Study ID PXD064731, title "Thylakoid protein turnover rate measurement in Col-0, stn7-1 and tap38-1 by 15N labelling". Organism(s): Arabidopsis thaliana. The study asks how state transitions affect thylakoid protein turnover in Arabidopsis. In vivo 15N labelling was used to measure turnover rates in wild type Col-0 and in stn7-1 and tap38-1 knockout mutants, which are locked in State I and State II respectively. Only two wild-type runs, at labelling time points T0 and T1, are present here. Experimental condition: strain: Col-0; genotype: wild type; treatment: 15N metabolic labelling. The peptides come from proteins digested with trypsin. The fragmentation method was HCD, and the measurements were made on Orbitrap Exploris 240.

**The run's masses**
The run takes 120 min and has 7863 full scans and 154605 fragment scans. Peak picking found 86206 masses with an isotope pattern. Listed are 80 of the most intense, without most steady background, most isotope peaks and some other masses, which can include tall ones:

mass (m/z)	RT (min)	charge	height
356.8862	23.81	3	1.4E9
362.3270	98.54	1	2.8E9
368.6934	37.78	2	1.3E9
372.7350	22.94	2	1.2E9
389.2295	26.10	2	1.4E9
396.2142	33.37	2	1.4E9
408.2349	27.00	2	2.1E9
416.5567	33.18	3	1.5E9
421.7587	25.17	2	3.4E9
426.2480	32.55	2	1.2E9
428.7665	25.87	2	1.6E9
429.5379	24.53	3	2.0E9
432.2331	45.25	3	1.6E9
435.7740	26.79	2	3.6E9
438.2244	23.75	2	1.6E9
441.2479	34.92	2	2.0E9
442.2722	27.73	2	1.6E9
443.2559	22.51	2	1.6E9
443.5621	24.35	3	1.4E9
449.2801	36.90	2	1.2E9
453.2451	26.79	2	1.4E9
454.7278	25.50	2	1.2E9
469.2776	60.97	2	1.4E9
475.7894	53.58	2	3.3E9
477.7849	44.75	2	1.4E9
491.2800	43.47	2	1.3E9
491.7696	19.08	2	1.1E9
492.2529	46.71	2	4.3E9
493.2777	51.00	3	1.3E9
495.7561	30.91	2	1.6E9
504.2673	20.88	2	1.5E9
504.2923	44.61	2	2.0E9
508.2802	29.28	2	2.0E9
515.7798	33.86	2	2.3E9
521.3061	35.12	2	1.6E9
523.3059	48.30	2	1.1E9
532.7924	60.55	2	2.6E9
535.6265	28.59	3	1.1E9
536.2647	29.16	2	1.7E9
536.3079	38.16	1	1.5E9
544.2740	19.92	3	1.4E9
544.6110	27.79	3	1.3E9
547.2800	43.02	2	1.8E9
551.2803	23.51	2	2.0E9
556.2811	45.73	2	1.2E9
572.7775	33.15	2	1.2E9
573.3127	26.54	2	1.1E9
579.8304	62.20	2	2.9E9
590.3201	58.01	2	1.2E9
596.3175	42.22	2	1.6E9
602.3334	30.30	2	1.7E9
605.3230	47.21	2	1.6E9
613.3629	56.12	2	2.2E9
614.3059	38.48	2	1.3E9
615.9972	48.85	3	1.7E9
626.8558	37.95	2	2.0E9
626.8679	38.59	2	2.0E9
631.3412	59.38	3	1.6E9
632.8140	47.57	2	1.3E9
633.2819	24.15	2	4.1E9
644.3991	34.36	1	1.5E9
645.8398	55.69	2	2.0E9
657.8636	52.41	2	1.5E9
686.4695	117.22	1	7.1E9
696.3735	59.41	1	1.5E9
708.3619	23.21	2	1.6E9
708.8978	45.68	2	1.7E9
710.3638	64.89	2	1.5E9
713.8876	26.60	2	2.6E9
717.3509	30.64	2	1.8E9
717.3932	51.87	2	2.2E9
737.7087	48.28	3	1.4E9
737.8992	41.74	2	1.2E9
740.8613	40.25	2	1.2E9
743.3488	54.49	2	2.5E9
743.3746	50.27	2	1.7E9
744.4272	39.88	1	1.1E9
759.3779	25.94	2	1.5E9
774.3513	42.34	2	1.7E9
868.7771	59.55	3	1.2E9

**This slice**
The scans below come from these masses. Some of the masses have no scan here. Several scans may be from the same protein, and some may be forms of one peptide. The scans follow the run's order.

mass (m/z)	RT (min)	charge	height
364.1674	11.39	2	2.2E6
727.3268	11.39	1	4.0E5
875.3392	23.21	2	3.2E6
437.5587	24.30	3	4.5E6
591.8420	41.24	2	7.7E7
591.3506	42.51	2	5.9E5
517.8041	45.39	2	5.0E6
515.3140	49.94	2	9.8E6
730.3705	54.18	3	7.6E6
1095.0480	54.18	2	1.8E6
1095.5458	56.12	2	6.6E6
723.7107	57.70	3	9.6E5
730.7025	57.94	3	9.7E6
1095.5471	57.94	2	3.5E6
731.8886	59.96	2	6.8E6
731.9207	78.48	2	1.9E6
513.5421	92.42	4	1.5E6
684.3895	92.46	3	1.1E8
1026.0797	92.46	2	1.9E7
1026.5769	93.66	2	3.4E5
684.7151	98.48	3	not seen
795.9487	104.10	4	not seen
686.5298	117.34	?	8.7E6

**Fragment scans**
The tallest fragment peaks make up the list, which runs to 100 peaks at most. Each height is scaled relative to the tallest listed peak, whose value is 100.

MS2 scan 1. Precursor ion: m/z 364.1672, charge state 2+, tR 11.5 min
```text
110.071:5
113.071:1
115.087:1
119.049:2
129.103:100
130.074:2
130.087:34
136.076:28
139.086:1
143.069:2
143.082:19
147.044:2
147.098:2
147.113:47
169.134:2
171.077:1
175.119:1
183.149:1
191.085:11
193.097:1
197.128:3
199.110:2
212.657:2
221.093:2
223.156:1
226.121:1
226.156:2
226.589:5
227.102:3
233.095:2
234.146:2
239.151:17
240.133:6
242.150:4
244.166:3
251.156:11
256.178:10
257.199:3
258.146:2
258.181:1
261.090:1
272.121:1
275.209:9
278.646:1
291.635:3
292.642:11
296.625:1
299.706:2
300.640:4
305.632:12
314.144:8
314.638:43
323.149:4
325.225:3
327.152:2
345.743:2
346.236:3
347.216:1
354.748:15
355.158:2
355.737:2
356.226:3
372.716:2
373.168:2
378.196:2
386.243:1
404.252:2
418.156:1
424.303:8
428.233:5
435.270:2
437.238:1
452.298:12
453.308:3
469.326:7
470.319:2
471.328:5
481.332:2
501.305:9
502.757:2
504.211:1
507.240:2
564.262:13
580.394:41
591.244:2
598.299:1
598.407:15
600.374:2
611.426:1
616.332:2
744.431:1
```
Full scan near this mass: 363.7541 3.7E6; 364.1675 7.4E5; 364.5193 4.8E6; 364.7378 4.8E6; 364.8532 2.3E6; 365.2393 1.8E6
Leading candidate: YGESGSK [95%]
Assignments: [(129.10, "y(1)-H2O+"), (130.09, "y(1)-NH3+"), (136.08, "immonium Y"), (147.11, "y(1)+"), (193.10, "a(2)+"), (221.09, "b(2)+"), (234.15, "y(2)+"), (355.16, "prec-H2O++"), (378.20, "y(4)+"), (507.24, "y(5)+"), (564.26, "y(6)+")]

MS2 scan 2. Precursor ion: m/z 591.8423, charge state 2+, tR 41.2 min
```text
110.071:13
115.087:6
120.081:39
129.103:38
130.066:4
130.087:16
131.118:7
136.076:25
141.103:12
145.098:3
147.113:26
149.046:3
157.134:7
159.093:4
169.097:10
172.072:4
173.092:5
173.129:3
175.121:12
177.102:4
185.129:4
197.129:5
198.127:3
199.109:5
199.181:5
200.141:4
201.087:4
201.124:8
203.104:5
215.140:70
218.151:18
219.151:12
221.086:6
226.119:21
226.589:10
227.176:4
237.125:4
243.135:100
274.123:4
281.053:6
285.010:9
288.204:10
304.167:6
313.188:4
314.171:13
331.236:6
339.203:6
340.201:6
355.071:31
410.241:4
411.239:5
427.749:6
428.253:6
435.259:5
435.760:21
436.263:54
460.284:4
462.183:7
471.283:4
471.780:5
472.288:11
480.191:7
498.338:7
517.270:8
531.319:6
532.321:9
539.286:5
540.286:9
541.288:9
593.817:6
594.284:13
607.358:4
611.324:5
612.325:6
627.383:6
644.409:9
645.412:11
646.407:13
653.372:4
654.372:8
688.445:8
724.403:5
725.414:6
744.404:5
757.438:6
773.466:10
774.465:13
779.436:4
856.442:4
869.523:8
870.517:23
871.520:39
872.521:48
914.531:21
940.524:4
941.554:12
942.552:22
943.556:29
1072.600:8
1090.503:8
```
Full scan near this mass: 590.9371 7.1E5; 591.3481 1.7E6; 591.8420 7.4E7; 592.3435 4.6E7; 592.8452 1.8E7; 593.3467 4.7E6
Leading candidate: LEAPQLAQ(deam)IAK [99%]
Assignments: [(129.10, "y(1)-H2O+"), (130.09, "y(1)-NH3+"), (147.11, "y(1)+"), (200.14, "y(2)-H2O+"), (201.12, "y(2)-NH3+"), (215.14, "a(2)+"), (218.15, "y(2)+"), (243.14, "b(2)+"), (313.19, "internal QLA"), (314.17, "b(3)+"), (331.24, "y(3)+"), (339.20, "internal PQL"), (410.24, "internal APQL"), (435.26, "y(8)++"), (460.28, "y(4)+"), (531.32, "y(5)+"), (539.29, "b(5)+"), (627.38, "y(6)-NH3+"), (644.41, "y(6)+"), (869.52, "y(8)+")]

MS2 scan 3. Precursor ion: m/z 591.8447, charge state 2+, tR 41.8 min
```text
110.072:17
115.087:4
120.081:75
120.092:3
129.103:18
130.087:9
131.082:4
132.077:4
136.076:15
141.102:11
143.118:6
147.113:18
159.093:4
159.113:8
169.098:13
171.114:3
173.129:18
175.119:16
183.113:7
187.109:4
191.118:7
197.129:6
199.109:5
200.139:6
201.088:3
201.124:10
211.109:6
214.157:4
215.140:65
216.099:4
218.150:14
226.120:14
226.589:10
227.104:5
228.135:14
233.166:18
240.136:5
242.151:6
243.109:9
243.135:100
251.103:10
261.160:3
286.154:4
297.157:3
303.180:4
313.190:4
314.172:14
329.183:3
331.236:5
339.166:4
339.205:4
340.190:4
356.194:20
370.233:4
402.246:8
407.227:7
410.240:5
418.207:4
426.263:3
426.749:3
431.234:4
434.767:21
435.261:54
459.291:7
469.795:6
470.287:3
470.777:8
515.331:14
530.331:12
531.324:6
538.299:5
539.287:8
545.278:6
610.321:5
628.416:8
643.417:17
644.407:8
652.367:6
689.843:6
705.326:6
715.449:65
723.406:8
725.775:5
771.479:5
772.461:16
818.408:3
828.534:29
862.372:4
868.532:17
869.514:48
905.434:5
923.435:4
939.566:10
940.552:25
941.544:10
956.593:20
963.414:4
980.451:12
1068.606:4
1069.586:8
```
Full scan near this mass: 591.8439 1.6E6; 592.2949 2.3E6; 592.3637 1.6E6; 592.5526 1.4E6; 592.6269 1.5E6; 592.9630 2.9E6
The same precursor as scan 2. A modification may sit on another residue here, which would move the fragments between the two sites. The peaks in common include scan 2's b(2)+, b(3)+, y(1)+, y(2)+, y(3)+, y(8)+ and y(8)++.
Leading candidate: LEAPQ(deam)LAQIAK [65%] / LEAPQLAQIAK via the M+1 peak [20%] / LEAPQLAQ(deam)IAK [10%]
Assignments (best match): [(129.10, "y(1)-H2O+"), (130.09, "y(1)-NH3+"), (147.11, "y(1)+"), (200.14, "y(2)-H2O+"), (201.12, "y(2)-NH3+"), (215.14, "a(2)+"), (218.15, "y(2)+"), (243.14, "b(2)+"), (313.19, "internal LAQ"), (314.17, "b(3)+"), (331.24, "y(3)+"), (340.19, "internal PQ(deam)L"), (426.75, "y(8)-NH3++"), (435.26, "y(8)++"), (459.29, "y(4)+"), (470.78, "y(9)++"), (530.33, "y(5)+"), (539.29, "internal PQ(deam)LAQ"), (643.42, "y(6)+"), (652.37, "internal PQ(deam)LAQI"), (772.46, "y(7)+"), (869.51, "y(8)+"), (940.55, "y(9)+"), (1069.59, "y(10)+")]

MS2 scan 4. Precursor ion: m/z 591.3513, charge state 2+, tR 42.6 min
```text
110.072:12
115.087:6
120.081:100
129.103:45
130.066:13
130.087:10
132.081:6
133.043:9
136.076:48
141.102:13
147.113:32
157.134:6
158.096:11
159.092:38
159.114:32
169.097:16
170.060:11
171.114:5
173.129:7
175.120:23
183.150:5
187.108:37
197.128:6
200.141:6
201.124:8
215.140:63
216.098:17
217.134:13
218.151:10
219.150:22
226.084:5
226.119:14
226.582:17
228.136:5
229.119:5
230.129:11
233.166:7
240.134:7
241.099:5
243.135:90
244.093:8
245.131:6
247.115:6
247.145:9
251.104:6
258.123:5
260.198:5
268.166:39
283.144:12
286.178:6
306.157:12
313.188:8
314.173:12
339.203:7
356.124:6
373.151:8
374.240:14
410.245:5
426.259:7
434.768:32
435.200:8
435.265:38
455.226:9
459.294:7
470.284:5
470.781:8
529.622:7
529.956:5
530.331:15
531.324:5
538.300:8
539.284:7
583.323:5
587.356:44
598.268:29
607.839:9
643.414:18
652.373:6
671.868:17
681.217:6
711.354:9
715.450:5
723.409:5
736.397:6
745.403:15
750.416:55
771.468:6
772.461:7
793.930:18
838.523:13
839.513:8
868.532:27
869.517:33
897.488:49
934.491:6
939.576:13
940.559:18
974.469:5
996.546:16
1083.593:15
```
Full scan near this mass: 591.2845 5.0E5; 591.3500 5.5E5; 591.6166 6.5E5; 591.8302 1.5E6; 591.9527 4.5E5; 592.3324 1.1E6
Relative to scan 2, this peptide measures about 0.98 Da lighter. Recurring here: that scan's b(2)+, b(3)+, b(5)+, y(1)+ and y(2)+. Moved by the same mass, divided by the ion's charge: that scan's y(4)+ to 459.29, y(5)+ to 530.33, y(6)+ to 643.41, y(8)+ to 868.53, y(8)++ to 434.77.
Leading candidate: LEAPQLAQIAK [99%]
Assignments: [(129.10, "y(1)-H2O+"), (130.09, "y(1)-NH3+"), (147.11, "y(1)+"), (200.14, "y(2)-H2O+"), (201.12, "y(2)-NH3+"), (215.14, "a(2)+"), (218.15, "y(2)+"), (243.14, "b(2)+"), (286.18, "a(3)+"), (313.19, "internal QLA"), (314.17, "b(3)+"), (339.20, "internal PQL"), (426.26, "y(8)-NH3++"), (434.77, "y(8)++"), (459.29, "y(4)+"), (470.28, "y(9)++"), (530.33, "y(5)+"), (538.30, "internal PQLAQ"), (539.28, "b(5)+"), (643.41, "y(6)+"), (652.37, "b(6)+"), (723.41, "b(7)+"), (771.47, "y(7)+"), (868.53, "y(8)+"), (939.58, "y(9)+")]

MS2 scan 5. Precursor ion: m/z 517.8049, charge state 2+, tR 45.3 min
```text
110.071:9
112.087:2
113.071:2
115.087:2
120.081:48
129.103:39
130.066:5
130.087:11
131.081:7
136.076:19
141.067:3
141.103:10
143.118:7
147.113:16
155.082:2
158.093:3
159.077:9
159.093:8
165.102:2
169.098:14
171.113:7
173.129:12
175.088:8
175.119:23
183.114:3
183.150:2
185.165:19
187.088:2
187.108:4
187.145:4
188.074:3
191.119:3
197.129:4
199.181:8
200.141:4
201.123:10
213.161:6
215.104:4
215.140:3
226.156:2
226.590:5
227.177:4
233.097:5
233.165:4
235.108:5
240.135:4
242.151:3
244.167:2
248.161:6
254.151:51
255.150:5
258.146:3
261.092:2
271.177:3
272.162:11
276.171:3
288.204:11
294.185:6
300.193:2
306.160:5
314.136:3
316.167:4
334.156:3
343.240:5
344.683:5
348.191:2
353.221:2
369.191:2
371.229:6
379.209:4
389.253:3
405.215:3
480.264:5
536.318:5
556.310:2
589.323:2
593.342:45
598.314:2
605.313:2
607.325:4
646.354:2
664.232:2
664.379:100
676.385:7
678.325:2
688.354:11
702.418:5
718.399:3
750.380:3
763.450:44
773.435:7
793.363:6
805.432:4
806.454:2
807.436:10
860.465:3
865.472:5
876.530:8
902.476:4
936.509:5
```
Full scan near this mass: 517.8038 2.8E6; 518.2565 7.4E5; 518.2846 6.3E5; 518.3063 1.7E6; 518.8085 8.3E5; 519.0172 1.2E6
Leading candidate: ASLVAGFTIR [99%]
Assignments: [(112.09, "immonium R-NH3"), (120.08, "immonium F"), (131.08, "a(2)+"), (141.07, "b(2)-H2O+"), (143.12, "internal VA-CO"), (158.09, "y(1)-NH3+"), (159.08, "b(2)+"), (171.11, "internal VA"), (173.13, "internal SL-CO"), (175.12, "y(1)+"), (183.11, "internal SL-H2O"), (185.17, "internal LV-CO"), (187.15, "internal TI-CO"), (197.13, "internal TI-H2O"), (201.12, "internal SL"), (213.16, "internal LV"), (215.14, "internal TI"), (244.17, "a(3)+"), (254.15, "b(3)-H2O+"), (271.18, "y(2)-NH3+"), (272.16, "b(3)+"), (288.20, "y(2)+"), (300.19, "internal SLV"), (353.22, "b(4)-H2O+"), (371.23, "b(4)+"), (389.25, "y(3)+"), (536.32, "y(4)+"), (593.34, "y(5)+"), (646.35, "b(7)+"), (664.38, "y(6)+"), (763.45, "y(7)+"), (876.53, "y(8)+")]

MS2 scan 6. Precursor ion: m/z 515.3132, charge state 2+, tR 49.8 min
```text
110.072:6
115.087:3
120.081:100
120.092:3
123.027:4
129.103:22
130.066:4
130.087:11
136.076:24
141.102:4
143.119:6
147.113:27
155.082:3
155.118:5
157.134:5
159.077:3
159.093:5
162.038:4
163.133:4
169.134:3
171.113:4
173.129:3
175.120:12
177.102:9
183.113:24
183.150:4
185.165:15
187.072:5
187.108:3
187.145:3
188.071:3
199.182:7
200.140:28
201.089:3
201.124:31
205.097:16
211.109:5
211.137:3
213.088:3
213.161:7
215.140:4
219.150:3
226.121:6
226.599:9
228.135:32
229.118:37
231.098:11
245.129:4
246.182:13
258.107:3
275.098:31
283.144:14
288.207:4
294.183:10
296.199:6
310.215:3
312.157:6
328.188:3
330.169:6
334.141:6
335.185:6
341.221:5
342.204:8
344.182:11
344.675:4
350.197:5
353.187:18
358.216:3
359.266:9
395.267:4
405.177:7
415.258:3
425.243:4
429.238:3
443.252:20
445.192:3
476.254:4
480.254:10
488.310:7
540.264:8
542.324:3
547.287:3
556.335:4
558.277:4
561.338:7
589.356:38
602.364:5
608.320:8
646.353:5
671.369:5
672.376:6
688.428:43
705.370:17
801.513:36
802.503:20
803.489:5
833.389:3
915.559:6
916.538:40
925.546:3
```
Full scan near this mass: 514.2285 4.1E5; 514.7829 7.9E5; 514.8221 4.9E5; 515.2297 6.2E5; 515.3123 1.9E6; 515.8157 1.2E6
Leading candidate: IN(deam)IVTEIVK [98%]
Assignments: [(129.10, "y(1)-H2O+"), (130.09, "y(1)-NH3+"), (147.11, "y(1)+"), (201.12, "a(2)+"), (211.11, "b(2)-H2O+"), (229.12, "b(2)+"), (246.18, "y(2)+"), (312.16, "internal VTE-H2O"), (328.19, "internal N(deam)IV"), (330.17, "internal VTE"), (342.20, "b(3)+"), (344.18, "internal TEI"), (359.27, "y(3)+"), (429.24, "internal N(deam)IVT"), (443.25, "internal IVTE"), (488.31, "y(4)+"), (542.32, "b(5)+"), (589.36, "y(5)+"), (671.37, "b(6)+"), (688.43, "y(6)+"), (801.51, "y(7)+"), (916.54, "y(8)+")]

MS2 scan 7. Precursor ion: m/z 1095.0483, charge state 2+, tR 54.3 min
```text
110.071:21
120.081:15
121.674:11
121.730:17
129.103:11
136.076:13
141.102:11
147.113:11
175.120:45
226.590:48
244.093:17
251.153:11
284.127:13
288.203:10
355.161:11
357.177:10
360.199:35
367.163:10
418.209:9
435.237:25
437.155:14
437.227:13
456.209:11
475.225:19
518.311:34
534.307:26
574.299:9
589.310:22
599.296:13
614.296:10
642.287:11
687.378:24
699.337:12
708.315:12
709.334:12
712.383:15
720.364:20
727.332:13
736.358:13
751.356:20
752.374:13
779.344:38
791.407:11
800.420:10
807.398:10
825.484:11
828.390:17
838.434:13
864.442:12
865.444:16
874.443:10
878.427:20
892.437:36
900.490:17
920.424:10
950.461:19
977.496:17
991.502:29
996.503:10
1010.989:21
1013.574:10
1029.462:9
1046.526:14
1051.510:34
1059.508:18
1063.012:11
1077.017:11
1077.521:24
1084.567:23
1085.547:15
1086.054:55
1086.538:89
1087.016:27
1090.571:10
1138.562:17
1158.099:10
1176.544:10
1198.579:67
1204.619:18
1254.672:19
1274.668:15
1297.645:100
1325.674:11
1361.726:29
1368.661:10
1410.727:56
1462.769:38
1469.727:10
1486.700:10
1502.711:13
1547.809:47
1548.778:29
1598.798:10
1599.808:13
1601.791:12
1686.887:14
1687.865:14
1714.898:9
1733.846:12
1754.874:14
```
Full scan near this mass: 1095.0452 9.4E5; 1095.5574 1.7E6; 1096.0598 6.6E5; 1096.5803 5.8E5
Leading candidate: SSSLQSHTSNFLNVLVDANR [99%]
Assignments: [(110.07, "immonium H"), (120.08, "immonium F"), (175.12, "y(1)+"), (244.09, "b(3)-H2O+"), (357.18, "b(4)-H2O+"), (360.20, "y(3)+"), (475.23, "y(4)+"), (574.30, "y(5)+"), (687.38, "y(6)+"), (709.33, "b(7)-H2O+"), (727.33, "b(7)+"), (791.41, "y(14)-H2O++"), (800.42, "y(14)++"), (828.39, "b(8)+"), (900.49, "y(8)+"), (1013.57, "y(9)+"), (1029.46, "b(10)+"), (1086.05, "prec-H2O++"), (1086.54, "prec-NH3++"), (1176.54, "b(11)+"), (1274.67, "y(11)+"), (1361.73, "y(12)+"), (1462.77, "y(13)+"), (1502.71, "b(14)+"), (1598.80, "b(15)-NH3+"), (1599.81, "y(14)+"), (1686.89, "y(15)+"), (1714.90, "b(16)+")]

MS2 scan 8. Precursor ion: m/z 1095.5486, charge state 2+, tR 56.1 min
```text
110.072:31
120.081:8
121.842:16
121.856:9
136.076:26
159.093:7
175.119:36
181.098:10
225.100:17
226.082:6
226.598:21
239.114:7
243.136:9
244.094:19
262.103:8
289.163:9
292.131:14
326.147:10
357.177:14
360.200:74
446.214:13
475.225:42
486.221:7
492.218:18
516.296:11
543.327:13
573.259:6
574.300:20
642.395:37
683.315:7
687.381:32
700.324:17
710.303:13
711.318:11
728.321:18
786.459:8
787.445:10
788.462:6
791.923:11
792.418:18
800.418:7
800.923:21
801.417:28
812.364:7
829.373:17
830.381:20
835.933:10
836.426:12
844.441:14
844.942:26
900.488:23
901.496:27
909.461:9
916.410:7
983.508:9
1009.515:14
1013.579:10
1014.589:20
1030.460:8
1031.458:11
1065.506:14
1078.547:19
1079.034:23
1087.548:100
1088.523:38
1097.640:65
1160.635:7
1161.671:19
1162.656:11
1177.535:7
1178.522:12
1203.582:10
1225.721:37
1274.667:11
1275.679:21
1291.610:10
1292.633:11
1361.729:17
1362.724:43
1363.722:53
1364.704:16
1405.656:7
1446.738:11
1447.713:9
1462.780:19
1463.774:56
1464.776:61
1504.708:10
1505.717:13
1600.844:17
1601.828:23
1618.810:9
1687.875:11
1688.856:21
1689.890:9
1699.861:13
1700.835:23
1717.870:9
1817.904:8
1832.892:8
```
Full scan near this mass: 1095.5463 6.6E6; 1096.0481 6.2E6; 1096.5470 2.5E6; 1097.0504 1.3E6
Against scan 7, this peptide measures about 1.00 Da heavier. The peaks in common include scan 7's y(5)+, y(6)+, y(8)+, y(9)+, y(11)+, y(12)+, y(13)+ and y(14)++. Moved by the same mass: that scan's b(7)+ to 728.32, b(8)+ to 829.37, b(10)+ to 1030.46, b(11)+ to 1177.54.
Leading candidate: SSSLQ(deam)SHTSNFLNVLVDANR [95%]
Assignments: [(110.07, "immonium H"), (120.08, "immonium F"), (175.12, "y(1)+"), (244.09, "b(3)-H2O+"), (262.10, "b(3)+"), (289.16, "y(2)+"), (326.15, "internal SHT"), (357.18, "b(4)-H2O+"), (360.20, "y(3)+"), (475.23, "y(4)+"), (486.22, "b(5)-H2O+"), (573.26, "b(6)-H2O+"), (574.30, "y(5)+"), (687.38, "y(6)+"), (710.30, "b(7)-H2O+"), (728.32, "b(7)+"), (786.46, "y(7)+"), (800.42, "y(14)++"), (829.37, "b(8)+"), (900.49, "y(8)+"), (916.41, "b(9)+"), (1013.58, "y(9)+"), (1030.46, "b(10)+"), (1160.64, "y(10)+"), (1177.54, "b(11)+"), (1274.67, "y(11)+"), (1361.73, "y(12)+"), (1462.78, "y(13)+")]

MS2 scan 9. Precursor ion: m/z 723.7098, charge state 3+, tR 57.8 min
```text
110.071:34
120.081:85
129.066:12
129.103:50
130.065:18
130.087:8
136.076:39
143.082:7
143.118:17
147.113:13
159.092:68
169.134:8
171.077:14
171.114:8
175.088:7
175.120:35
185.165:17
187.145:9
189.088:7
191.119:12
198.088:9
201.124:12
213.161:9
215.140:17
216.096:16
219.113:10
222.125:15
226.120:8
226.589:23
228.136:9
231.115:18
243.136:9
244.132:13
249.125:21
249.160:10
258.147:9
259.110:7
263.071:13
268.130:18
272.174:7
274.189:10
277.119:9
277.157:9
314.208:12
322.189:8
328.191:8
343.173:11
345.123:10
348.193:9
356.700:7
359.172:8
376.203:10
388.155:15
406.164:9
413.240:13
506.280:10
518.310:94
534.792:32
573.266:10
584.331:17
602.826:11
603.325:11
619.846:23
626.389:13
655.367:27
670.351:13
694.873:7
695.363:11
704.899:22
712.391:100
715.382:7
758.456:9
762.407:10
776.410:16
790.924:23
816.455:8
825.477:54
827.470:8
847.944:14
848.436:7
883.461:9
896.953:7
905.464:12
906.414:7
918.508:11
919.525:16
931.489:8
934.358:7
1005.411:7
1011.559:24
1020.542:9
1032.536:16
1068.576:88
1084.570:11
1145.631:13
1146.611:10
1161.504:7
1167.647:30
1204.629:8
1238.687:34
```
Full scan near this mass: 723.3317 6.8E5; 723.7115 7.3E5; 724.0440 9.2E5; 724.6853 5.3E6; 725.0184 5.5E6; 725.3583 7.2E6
Leading candidate: EFELVYN(deam)KLTDTQLAEVR [95%]
Assignments: [(120.08, "immonium F"), (136.08, "immonium Y"), (175.12, "y(1)+"), (249.13, "a(2)+"), (259.11, "b(2)-H2O+"), (274.19, "y(2)+"), (277.12, "b(2)+"), (388.16, "b(3)-H2O+"), (406.16, "b(3)+"), (694.87, "y(12)++"), (776.41, "y(13)++"), (816.46, "y(7)+"), (848.44, "b(14)++"), (931.49, "y(8)+"), (1020.54, "y(17)++"), (1032.54, "y(9)+"), (1145.63, "y(10)+")]

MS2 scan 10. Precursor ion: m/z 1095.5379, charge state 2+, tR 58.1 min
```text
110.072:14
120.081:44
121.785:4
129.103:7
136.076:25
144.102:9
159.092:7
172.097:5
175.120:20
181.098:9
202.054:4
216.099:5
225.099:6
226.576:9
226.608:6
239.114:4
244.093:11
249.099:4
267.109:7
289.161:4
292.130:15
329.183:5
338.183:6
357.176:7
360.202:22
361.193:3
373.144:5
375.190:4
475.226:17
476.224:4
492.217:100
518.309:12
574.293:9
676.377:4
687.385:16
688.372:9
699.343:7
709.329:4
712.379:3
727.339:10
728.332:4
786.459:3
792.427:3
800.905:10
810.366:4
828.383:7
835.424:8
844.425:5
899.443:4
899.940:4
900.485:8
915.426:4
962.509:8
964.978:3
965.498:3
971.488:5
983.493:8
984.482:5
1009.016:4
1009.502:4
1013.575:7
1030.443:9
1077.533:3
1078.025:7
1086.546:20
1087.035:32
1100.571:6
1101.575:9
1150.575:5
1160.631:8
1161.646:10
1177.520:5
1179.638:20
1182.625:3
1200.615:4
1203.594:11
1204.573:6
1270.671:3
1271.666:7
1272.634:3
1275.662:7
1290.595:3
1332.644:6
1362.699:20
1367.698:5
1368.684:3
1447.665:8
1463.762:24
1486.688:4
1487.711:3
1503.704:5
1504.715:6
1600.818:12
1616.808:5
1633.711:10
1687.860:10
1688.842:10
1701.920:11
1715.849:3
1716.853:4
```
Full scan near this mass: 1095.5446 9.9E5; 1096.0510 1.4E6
The same precursor as scan 8, but 2 min later. A modification may sit on another residue here, which would move the fragments between the two sites. Shared peaks include scan 8's y(3)+, y(4)+, y(5)+, y(6)+, y(7)+, y(8)+, y(9)+ and y(10)+.
Leading candidate: SSSLQSHTSN(deam)FLNVLVDANR [99%]
Assignments: [(110.07, "immonium H"), (120.08, "immonium F"), (175.12, "y(1)+"), (216.10, "internal QS"), (225.10, "internal SH"), (239.11, "internal HT"), (244.09, "b(3)-H2O+"), (289.16, "y(2)+"), (329.18, "internal SLQ"), (357.18, "b(4)-H2O+"), (360.20, "y(3)+"), (375.19, "b(4)+"), (475.23, "y(4)+"), (574.29, "y(5)+"), (687.39, "y(6)+"), (699.34, "a(7)+"), (709.33, "b(7)-H2O+"), (727.34, "b(7)+"), (786.46, "y(7)+"), (800.91, "y(14)++"), (810.37, "b(8)-H2O+"), (828.38, "b(8)+"), (835.42, "y(15)-H2O++"), (844.43, "y(15)++"), (899.44, "y(16)-H2O++"), (899.94, "y(16)-NH3++"), (900.49, "y(8)+"), (915.43, "b(9)+"), (964.98, "y(17)++"), (1013.58, "y(9)+"), (1030.44, "b(10)+"), (1086.55, "prec-H2O++"), (1087.04, "prec-NH3++"), (1160.63, "y(10)+"), (1177.52, "b(11)+"), (1275.66, "y(11)+"), (1290.60, "b(12)+"), (1362.70, "y(12)+"), (1463.76, "y(13)+"), (1486.69, "b(14)-NH3+"), (1503.70, "b(14)+"), (1504.72, "b(14)+ 13C"), (1600.82, "y(14)+"), (1616.81, "b(15)+"), (1687.86, "y(15)+"), (1715.85, "b(16)+"), (1716.85, "b(16)+ 13C")]

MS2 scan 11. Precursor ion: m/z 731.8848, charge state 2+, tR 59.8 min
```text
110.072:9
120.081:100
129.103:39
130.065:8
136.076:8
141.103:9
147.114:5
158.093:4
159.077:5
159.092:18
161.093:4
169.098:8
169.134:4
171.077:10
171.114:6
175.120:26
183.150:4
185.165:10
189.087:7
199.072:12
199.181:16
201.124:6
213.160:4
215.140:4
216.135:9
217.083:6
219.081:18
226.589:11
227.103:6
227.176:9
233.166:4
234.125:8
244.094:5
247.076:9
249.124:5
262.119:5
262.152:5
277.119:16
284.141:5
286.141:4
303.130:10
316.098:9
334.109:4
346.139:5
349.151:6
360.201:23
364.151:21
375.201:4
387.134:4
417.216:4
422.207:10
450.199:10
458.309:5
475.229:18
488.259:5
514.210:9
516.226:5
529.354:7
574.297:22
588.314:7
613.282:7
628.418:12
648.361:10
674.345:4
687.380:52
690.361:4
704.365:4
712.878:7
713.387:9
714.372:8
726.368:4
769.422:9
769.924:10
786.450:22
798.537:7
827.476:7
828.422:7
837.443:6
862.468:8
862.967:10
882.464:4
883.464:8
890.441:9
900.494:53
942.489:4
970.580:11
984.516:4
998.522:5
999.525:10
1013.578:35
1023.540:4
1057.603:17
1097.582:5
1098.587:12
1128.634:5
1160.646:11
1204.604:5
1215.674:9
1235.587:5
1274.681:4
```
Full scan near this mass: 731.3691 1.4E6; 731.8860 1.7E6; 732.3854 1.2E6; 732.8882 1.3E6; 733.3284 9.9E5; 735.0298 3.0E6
Against scan 7, this peptide measures about 726.33 Da lighter. Recurring here: that scan's y(1)+, y(3)+, y(4)+, y(5)+, y(6)+, y(8)+, y(9)+ and y(11)+. Shifted by that mass: scan 7's b(10)+ to 303.13 (b(3)+ here).
Leading candidate: TSNFLNVLVDANR [99%]
Assignments: [(120.08, "immonium F"), (158.09, "y(1)-NH3+"), (161.09, "a(2)+"), (171.08, "b(2)-H2O+"), (175.12, "y(1)+"), (185.17, "internal VL-CO"), (189.09, "b(2)+"), (213.16, "internal VL"), (234.13, "internal NF-CO"), (262.12, "internal NF"), (286.14, "internal VDA"), (303.13, "b(3)+"), (349.15, "internal SNF"), (360.20, "y(3)+"), (375.20, "internal NFL"), (422.21, "a(4)+"), (450.20, "b(4)+"), (475.23, "y(4)+"), (574.30, "y(5)+"), (687.38, "y(6)+"), (769.42, "y(7)-NH3+"), (786.45, "y(7)+"), (883.46, "y(8)-NH3+"), (900.49, "y(8)+"), (1013.58, "y(9)+"), (1160.65, "y(10)+"), (1274.68, "y(11)+")]

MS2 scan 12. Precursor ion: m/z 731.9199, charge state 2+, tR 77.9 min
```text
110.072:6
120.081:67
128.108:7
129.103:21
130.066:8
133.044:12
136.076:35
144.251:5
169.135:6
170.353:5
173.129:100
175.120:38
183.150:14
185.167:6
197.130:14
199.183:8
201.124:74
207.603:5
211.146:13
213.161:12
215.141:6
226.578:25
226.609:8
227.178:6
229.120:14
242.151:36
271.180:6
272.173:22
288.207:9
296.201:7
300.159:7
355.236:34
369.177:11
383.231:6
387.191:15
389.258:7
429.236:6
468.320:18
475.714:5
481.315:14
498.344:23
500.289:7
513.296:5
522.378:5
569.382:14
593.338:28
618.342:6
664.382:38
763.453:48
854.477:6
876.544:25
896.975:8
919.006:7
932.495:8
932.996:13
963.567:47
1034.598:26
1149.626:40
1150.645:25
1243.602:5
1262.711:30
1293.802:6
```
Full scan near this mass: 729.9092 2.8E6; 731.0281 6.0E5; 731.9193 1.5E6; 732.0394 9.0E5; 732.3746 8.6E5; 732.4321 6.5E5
Compared with scan 5, the neutral mass is about 428.23 Da heavier. Recurring here: scan 5's y(1)+, y(2)+, y(3)+, y(5)+, y(6)+, y(7)+ and y(8)+.
Leading candidate: TVIDASLVAGFTIR [99%]
Assignments: [(120.08, "immonium F"), (173.13, "a(2)+"), (175.12, "y(1)+"), (185.17, "internal VI-CO"), (197.13, "internal TI-H2O"), (201.12, "b(2)+"), (213.16, "internal VI"), (215.14, "internal TI"), (229.12, "internal ID"), (271.18, "y(2)-NH3+"), (288.21, "y(2)+"), (296.20, "b(3)-H2O+"), (300.16, "internal IDA"), (387.19, "internal IDAS"), (389.26, "y(3)+"), (429.24, "b(4)+"), (593.34, "y(5)+"), (664.38, "y(6)+"), (763.45, "y(7)+"), (876.54, "y(8)+"), (963.57, "y(9)+"), (1034.60, "y(10)+"), (1149.63, "y(11)+"), (1262.71, "y(12)+")]

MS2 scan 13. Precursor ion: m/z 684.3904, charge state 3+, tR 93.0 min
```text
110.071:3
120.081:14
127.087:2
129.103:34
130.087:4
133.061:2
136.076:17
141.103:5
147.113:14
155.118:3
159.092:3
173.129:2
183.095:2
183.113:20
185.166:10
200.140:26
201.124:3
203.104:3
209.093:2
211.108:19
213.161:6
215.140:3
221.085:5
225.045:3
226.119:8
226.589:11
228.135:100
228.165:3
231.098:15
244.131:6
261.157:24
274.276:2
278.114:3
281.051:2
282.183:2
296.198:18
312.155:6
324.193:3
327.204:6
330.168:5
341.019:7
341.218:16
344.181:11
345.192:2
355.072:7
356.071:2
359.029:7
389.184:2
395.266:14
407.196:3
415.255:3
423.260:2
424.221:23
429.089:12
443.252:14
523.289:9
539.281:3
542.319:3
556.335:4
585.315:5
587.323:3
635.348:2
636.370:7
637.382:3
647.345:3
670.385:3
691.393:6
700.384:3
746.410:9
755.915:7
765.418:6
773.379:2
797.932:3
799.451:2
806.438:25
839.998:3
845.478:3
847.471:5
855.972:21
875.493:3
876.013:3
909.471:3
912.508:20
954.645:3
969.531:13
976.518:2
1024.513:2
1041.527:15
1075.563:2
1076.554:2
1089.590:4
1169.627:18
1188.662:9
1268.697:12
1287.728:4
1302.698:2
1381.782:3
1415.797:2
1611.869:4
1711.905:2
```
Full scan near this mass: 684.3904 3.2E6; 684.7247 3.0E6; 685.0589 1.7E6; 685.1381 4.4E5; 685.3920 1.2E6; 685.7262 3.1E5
Leading candidate: INIVTEIVKEFELVYNK [99%]
Assignments: [(120.08, "immonium F"), (129.10, "y(1)-H2O+"), (130.09, "y(1)-NH3+"), (136.08, "immonium Y"), (147.11, "y(1)+"), (173.13, "internal VT-CO"), (183.11, "internal VT-H2O"), (185.17, "internal IV-CO"), (200.14, "a(2)+"), (201.12, "internal VT"), (203.10, "internal TE-CO"), (211.11, "b(2)-NH3+"), (213.16, "internal IV"), (228.14, "b(2)+"), (231.10, "internal TE"), (244.13, "y(2)-NH3+"), (261.16, "y(2)+"), (278.11, "internal YN"), (312.16, "internal VTE-H2O"), (324.19, "b(3)-NH3+"), (327.20, "internal NIV"), (330.17, "internal VTE"), (341.22, "b(3)+"), (344.18, "internal TEI"), (407.20, "y(3)-NH3+"), (423.26, "b(4)-NH3+"), (424.22, "y(3)+"), (443.25, "internal IVTE"), (523.29, "y(4)+"), (585.32, "y(9)++"), (636.37, "y(5)+"), (670.39, "b(6)+"), (691.39, "y(11)++"), (755.92, "y(12)++"), (765.42, "y(6)+"), (797.93, "y(13)-NH3++"), (806.44, "y(13)++"), (855.97, "y(14)++"), (912.51, "y(15)++"), (969.53, "y(16)++"), (1041.53, "y(8)+"), (1169.63, "y(9)+"), (1268.70, "y(10)+"), (1381.78, "y(11)+"), (1611.87, "y(13)+")]

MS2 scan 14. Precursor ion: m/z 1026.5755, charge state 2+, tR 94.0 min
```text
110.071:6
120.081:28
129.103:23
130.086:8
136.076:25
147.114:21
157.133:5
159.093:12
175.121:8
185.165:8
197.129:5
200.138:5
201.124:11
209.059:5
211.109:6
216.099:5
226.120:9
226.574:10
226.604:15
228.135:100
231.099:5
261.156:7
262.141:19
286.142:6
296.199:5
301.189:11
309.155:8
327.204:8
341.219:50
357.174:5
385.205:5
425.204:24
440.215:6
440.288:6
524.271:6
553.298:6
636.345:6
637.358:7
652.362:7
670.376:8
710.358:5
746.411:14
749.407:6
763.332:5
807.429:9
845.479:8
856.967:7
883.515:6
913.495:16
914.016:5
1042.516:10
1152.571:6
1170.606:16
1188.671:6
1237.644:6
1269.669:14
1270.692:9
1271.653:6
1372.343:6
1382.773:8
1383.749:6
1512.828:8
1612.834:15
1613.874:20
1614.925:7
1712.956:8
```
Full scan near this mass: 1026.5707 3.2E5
Relative to scan 13, this peptide measures about 0.99 Da heavier. The peaks in common include that scan's b(2)+, b(3)+, b(6)+ and y(1)+. Shifted by that mass: that scan's y(2)+ to 262.14, y(3)+ to 425.20, y(4)+ to 524.27, y(5)+ to 637.36, y(8)+ to 1042.52.
Leading candidate: INIVTEIVKEFELVYN(deam)K [98%]
Assignments: [(120.08, "immonium F"), (129.10, "y(1)-H2O+"), (130.09, "y(1)-NH3+"), (136.08, "immonium Y"), (147.11, "y(1)+"), (200.14, "a(2)+"), (201.12, "internal VT"), (211.11, "b(2)-NH3+"), (228.14, "b(2)+"), (231.10, "internal TE"), (262.14, "y(2)+"), (327.20, "internal NIV"), (341.22, "b(3)+"), (425.20, "y(3)+"), (440.29, "b(4)+"), (524.27, "y(4)+"), (637.36, "y(5)+"), (652.36, "b(6)-H2O+"), (670.38, "b(6)+"), (1042.52, "y(8)+"), (1170.61, "y(9)+"), (1269.67, "y(10)+"), (1382.77, "y(11)+"), (1612.83, "y(13)+")]

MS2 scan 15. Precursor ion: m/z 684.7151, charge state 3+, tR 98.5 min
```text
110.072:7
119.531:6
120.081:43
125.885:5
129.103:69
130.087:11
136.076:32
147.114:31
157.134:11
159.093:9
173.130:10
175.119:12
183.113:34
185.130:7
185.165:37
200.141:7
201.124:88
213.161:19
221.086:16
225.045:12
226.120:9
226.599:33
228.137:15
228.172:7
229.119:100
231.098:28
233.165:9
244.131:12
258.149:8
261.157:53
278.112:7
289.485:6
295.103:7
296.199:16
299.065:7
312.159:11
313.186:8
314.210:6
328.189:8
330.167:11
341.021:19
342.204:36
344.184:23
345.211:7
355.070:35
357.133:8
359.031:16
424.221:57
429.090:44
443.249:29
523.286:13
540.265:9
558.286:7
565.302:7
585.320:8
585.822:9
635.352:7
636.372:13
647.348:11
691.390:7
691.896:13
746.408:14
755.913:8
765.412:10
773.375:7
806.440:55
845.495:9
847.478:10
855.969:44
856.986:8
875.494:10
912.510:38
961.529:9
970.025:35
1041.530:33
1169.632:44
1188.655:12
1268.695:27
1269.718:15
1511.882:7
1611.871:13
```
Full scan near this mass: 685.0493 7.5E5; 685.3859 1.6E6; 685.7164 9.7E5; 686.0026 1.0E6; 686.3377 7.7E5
Relative to scan 13, this peptide measures about 0.97 Da heavier. The peaks in common include scan 13's y(9)++, y(10)+, y(11)++, y(12)++, y(13)+, y(13)++, y(14)++ and y(15)++. Shifted by that mass, divided by the ion's charge: that scan's y(16)++ to 970.03.
Leading candidate: IN(deam)IVTEIVKEFELVYNK [99%]
Assignments: [(120.08, "immonium F"), (129.10, "y(1)-H2O+"), (130.09, "y(1)-NH3+"), (136.08, "immonium Y"), (147.11, "y(1)+"), (185.17, "internal IV-CO"), (201.12, "a(2)+"), (213.16, "internal IV"), (228.17, "internal VK"), (229.12, "b(2)+"), (231.10, "internal TE"), (244.13, "y(2)-NH3+"), (258.15, "internal KE"), (261.16, "y(2)+"), (278.11, "internal YN"), (312.16, "internal VTE-H2O"), (314.21, "a(3)+"), (328.19, "internal N(deam)IV"), (330.17, "internal VTE"), (342.20, "b(3)+"), (344.18, "internal TEI"), (424.22, "y(3)+"), (443.25, "internal IVTE"), (523.29, "y(4)+"), (585.32, "y(9)++"), (585.82, "y(9)++ 13C"), (636.37, "y(5)+"), (691.39, "y(11)++"), (755.91, "y(12)++"), (765.41, "y(6)+"), (806.44, "y(13)++"), (855.97, "y(14)++"), (912.51, "y(15)++"), (970.03, "y(16)++"), (1041.53, "y(8)+"), (1169.63, "y(9)+"), (1268.70, "y(10)+"), (1269.72, "b(11)-H2O+"), (1611.87, "y(13)+")]

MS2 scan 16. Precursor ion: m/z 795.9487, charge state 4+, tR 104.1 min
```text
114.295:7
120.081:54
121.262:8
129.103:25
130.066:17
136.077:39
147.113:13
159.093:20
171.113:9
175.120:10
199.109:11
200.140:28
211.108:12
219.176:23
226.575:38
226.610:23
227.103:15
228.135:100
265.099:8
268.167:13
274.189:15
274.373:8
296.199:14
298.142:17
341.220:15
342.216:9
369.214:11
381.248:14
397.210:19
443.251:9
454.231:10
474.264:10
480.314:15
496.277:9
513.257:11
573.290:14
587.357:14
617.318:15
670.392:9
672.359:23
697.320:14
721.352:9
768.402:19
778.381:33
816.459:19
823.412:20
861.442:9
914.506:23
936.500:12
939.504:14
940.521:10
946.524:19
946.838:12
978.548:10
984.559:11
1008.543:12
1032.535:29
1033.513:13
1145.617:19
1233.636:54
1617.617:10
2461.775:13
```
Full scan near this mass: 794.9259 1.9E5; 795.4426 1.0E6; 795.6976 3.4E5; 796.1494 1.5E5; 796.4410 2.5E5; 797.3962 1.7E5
Leading candidate: INIVTEIVKEFELVYNKLTDTQLAEVR via the M+3 peak [90%]
Assignments: [(120.08, "immonium F"), (136.08, "immonium Y"), (175.12, "y(1)+"), (200.14, "a(2)+"), (211.11, "b(2)-NH3+"), (228.14, "b(2)+"), (274.19, "y(2)+"), (341.22, "b(3)+"), (443.25, "internal IVTE"), (474.26, "y(4)+"), (587.36, "y(5)+"), (816.46, "y(7)+"), (946.52, "y(16)++"), (1008.54, "b(17)-NH3++"), (1032.54, "y(9)+"), (1145.62, "y(10)+")]

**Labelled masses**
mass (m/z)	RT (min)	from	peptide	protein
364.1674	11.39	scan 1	YGESGSK	ATPD
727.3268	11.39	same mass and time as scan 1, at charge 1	YGESGSK	ATPD
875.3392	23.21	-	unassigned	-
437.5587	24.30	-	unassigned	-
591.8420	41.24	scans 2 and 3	LEAPQLAQ(deam)IAK	ATPD
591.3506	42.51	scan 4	LEAPQLAQIAK	ATPD
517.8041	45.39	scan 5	ASLVAGFTIR	ATPD
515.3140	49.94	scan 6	IN(deam)IVTEIVK	ATPD
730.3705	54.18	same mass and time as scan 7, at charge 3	SSSLQSHTSNFLNVLVDANR	ATPD
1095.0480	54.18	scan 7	SSSLQSHTSNFLNVLVDANR	ATPD
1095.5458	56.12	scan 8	SSSLQ(deam)SHTSNFLNVLVDANR	ATPD
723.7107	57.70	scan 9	EFELVYN(deam)KLTDTQLAEVR	ATPD
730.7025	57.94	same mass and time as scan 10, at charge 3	SSSLQSHTSN(deam)FLNVLVDANR	ATPD
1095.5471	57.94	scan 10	SSSLQSHTSN(deam)FLNVLVDANR	ATPD
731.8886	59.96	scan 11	TSNFLNVLVDANR	ATPD
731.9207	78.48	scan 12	TVIDASLVAGFTIR	ATPD
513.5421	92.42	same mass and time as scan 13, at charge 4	INIVTEIVKEFELVYNK	ATPD
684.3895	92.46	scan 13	INIVTEIVKEFELVYNK	ATPD
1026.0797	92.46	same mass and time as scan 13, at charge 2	INIVTEIVKEFELVYNK	ATPD
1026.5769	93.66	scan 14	INIVTEIVKEFELVYN(deam)K	ATPD
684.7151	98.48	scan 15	IN(deam)IVTEIVKEFELVYNK	ATPD
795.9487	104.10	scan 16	INIVTEIVKEFELVYNKLTDTQLAEVR via the M+3 peak	ATPD
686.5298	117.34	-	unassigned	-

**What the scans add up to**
- Scans 1, 2, 3, 4, 5, 6, 7, 8, 9, 10, 11, 12, 13, 14, 15 and 16: 10 peptides of ATP synthase subunit delta, chloroplastic (ATPD, Q9SSS9). These scans cover residues 112-158, 163-173 and 188-208 of its 234 residues.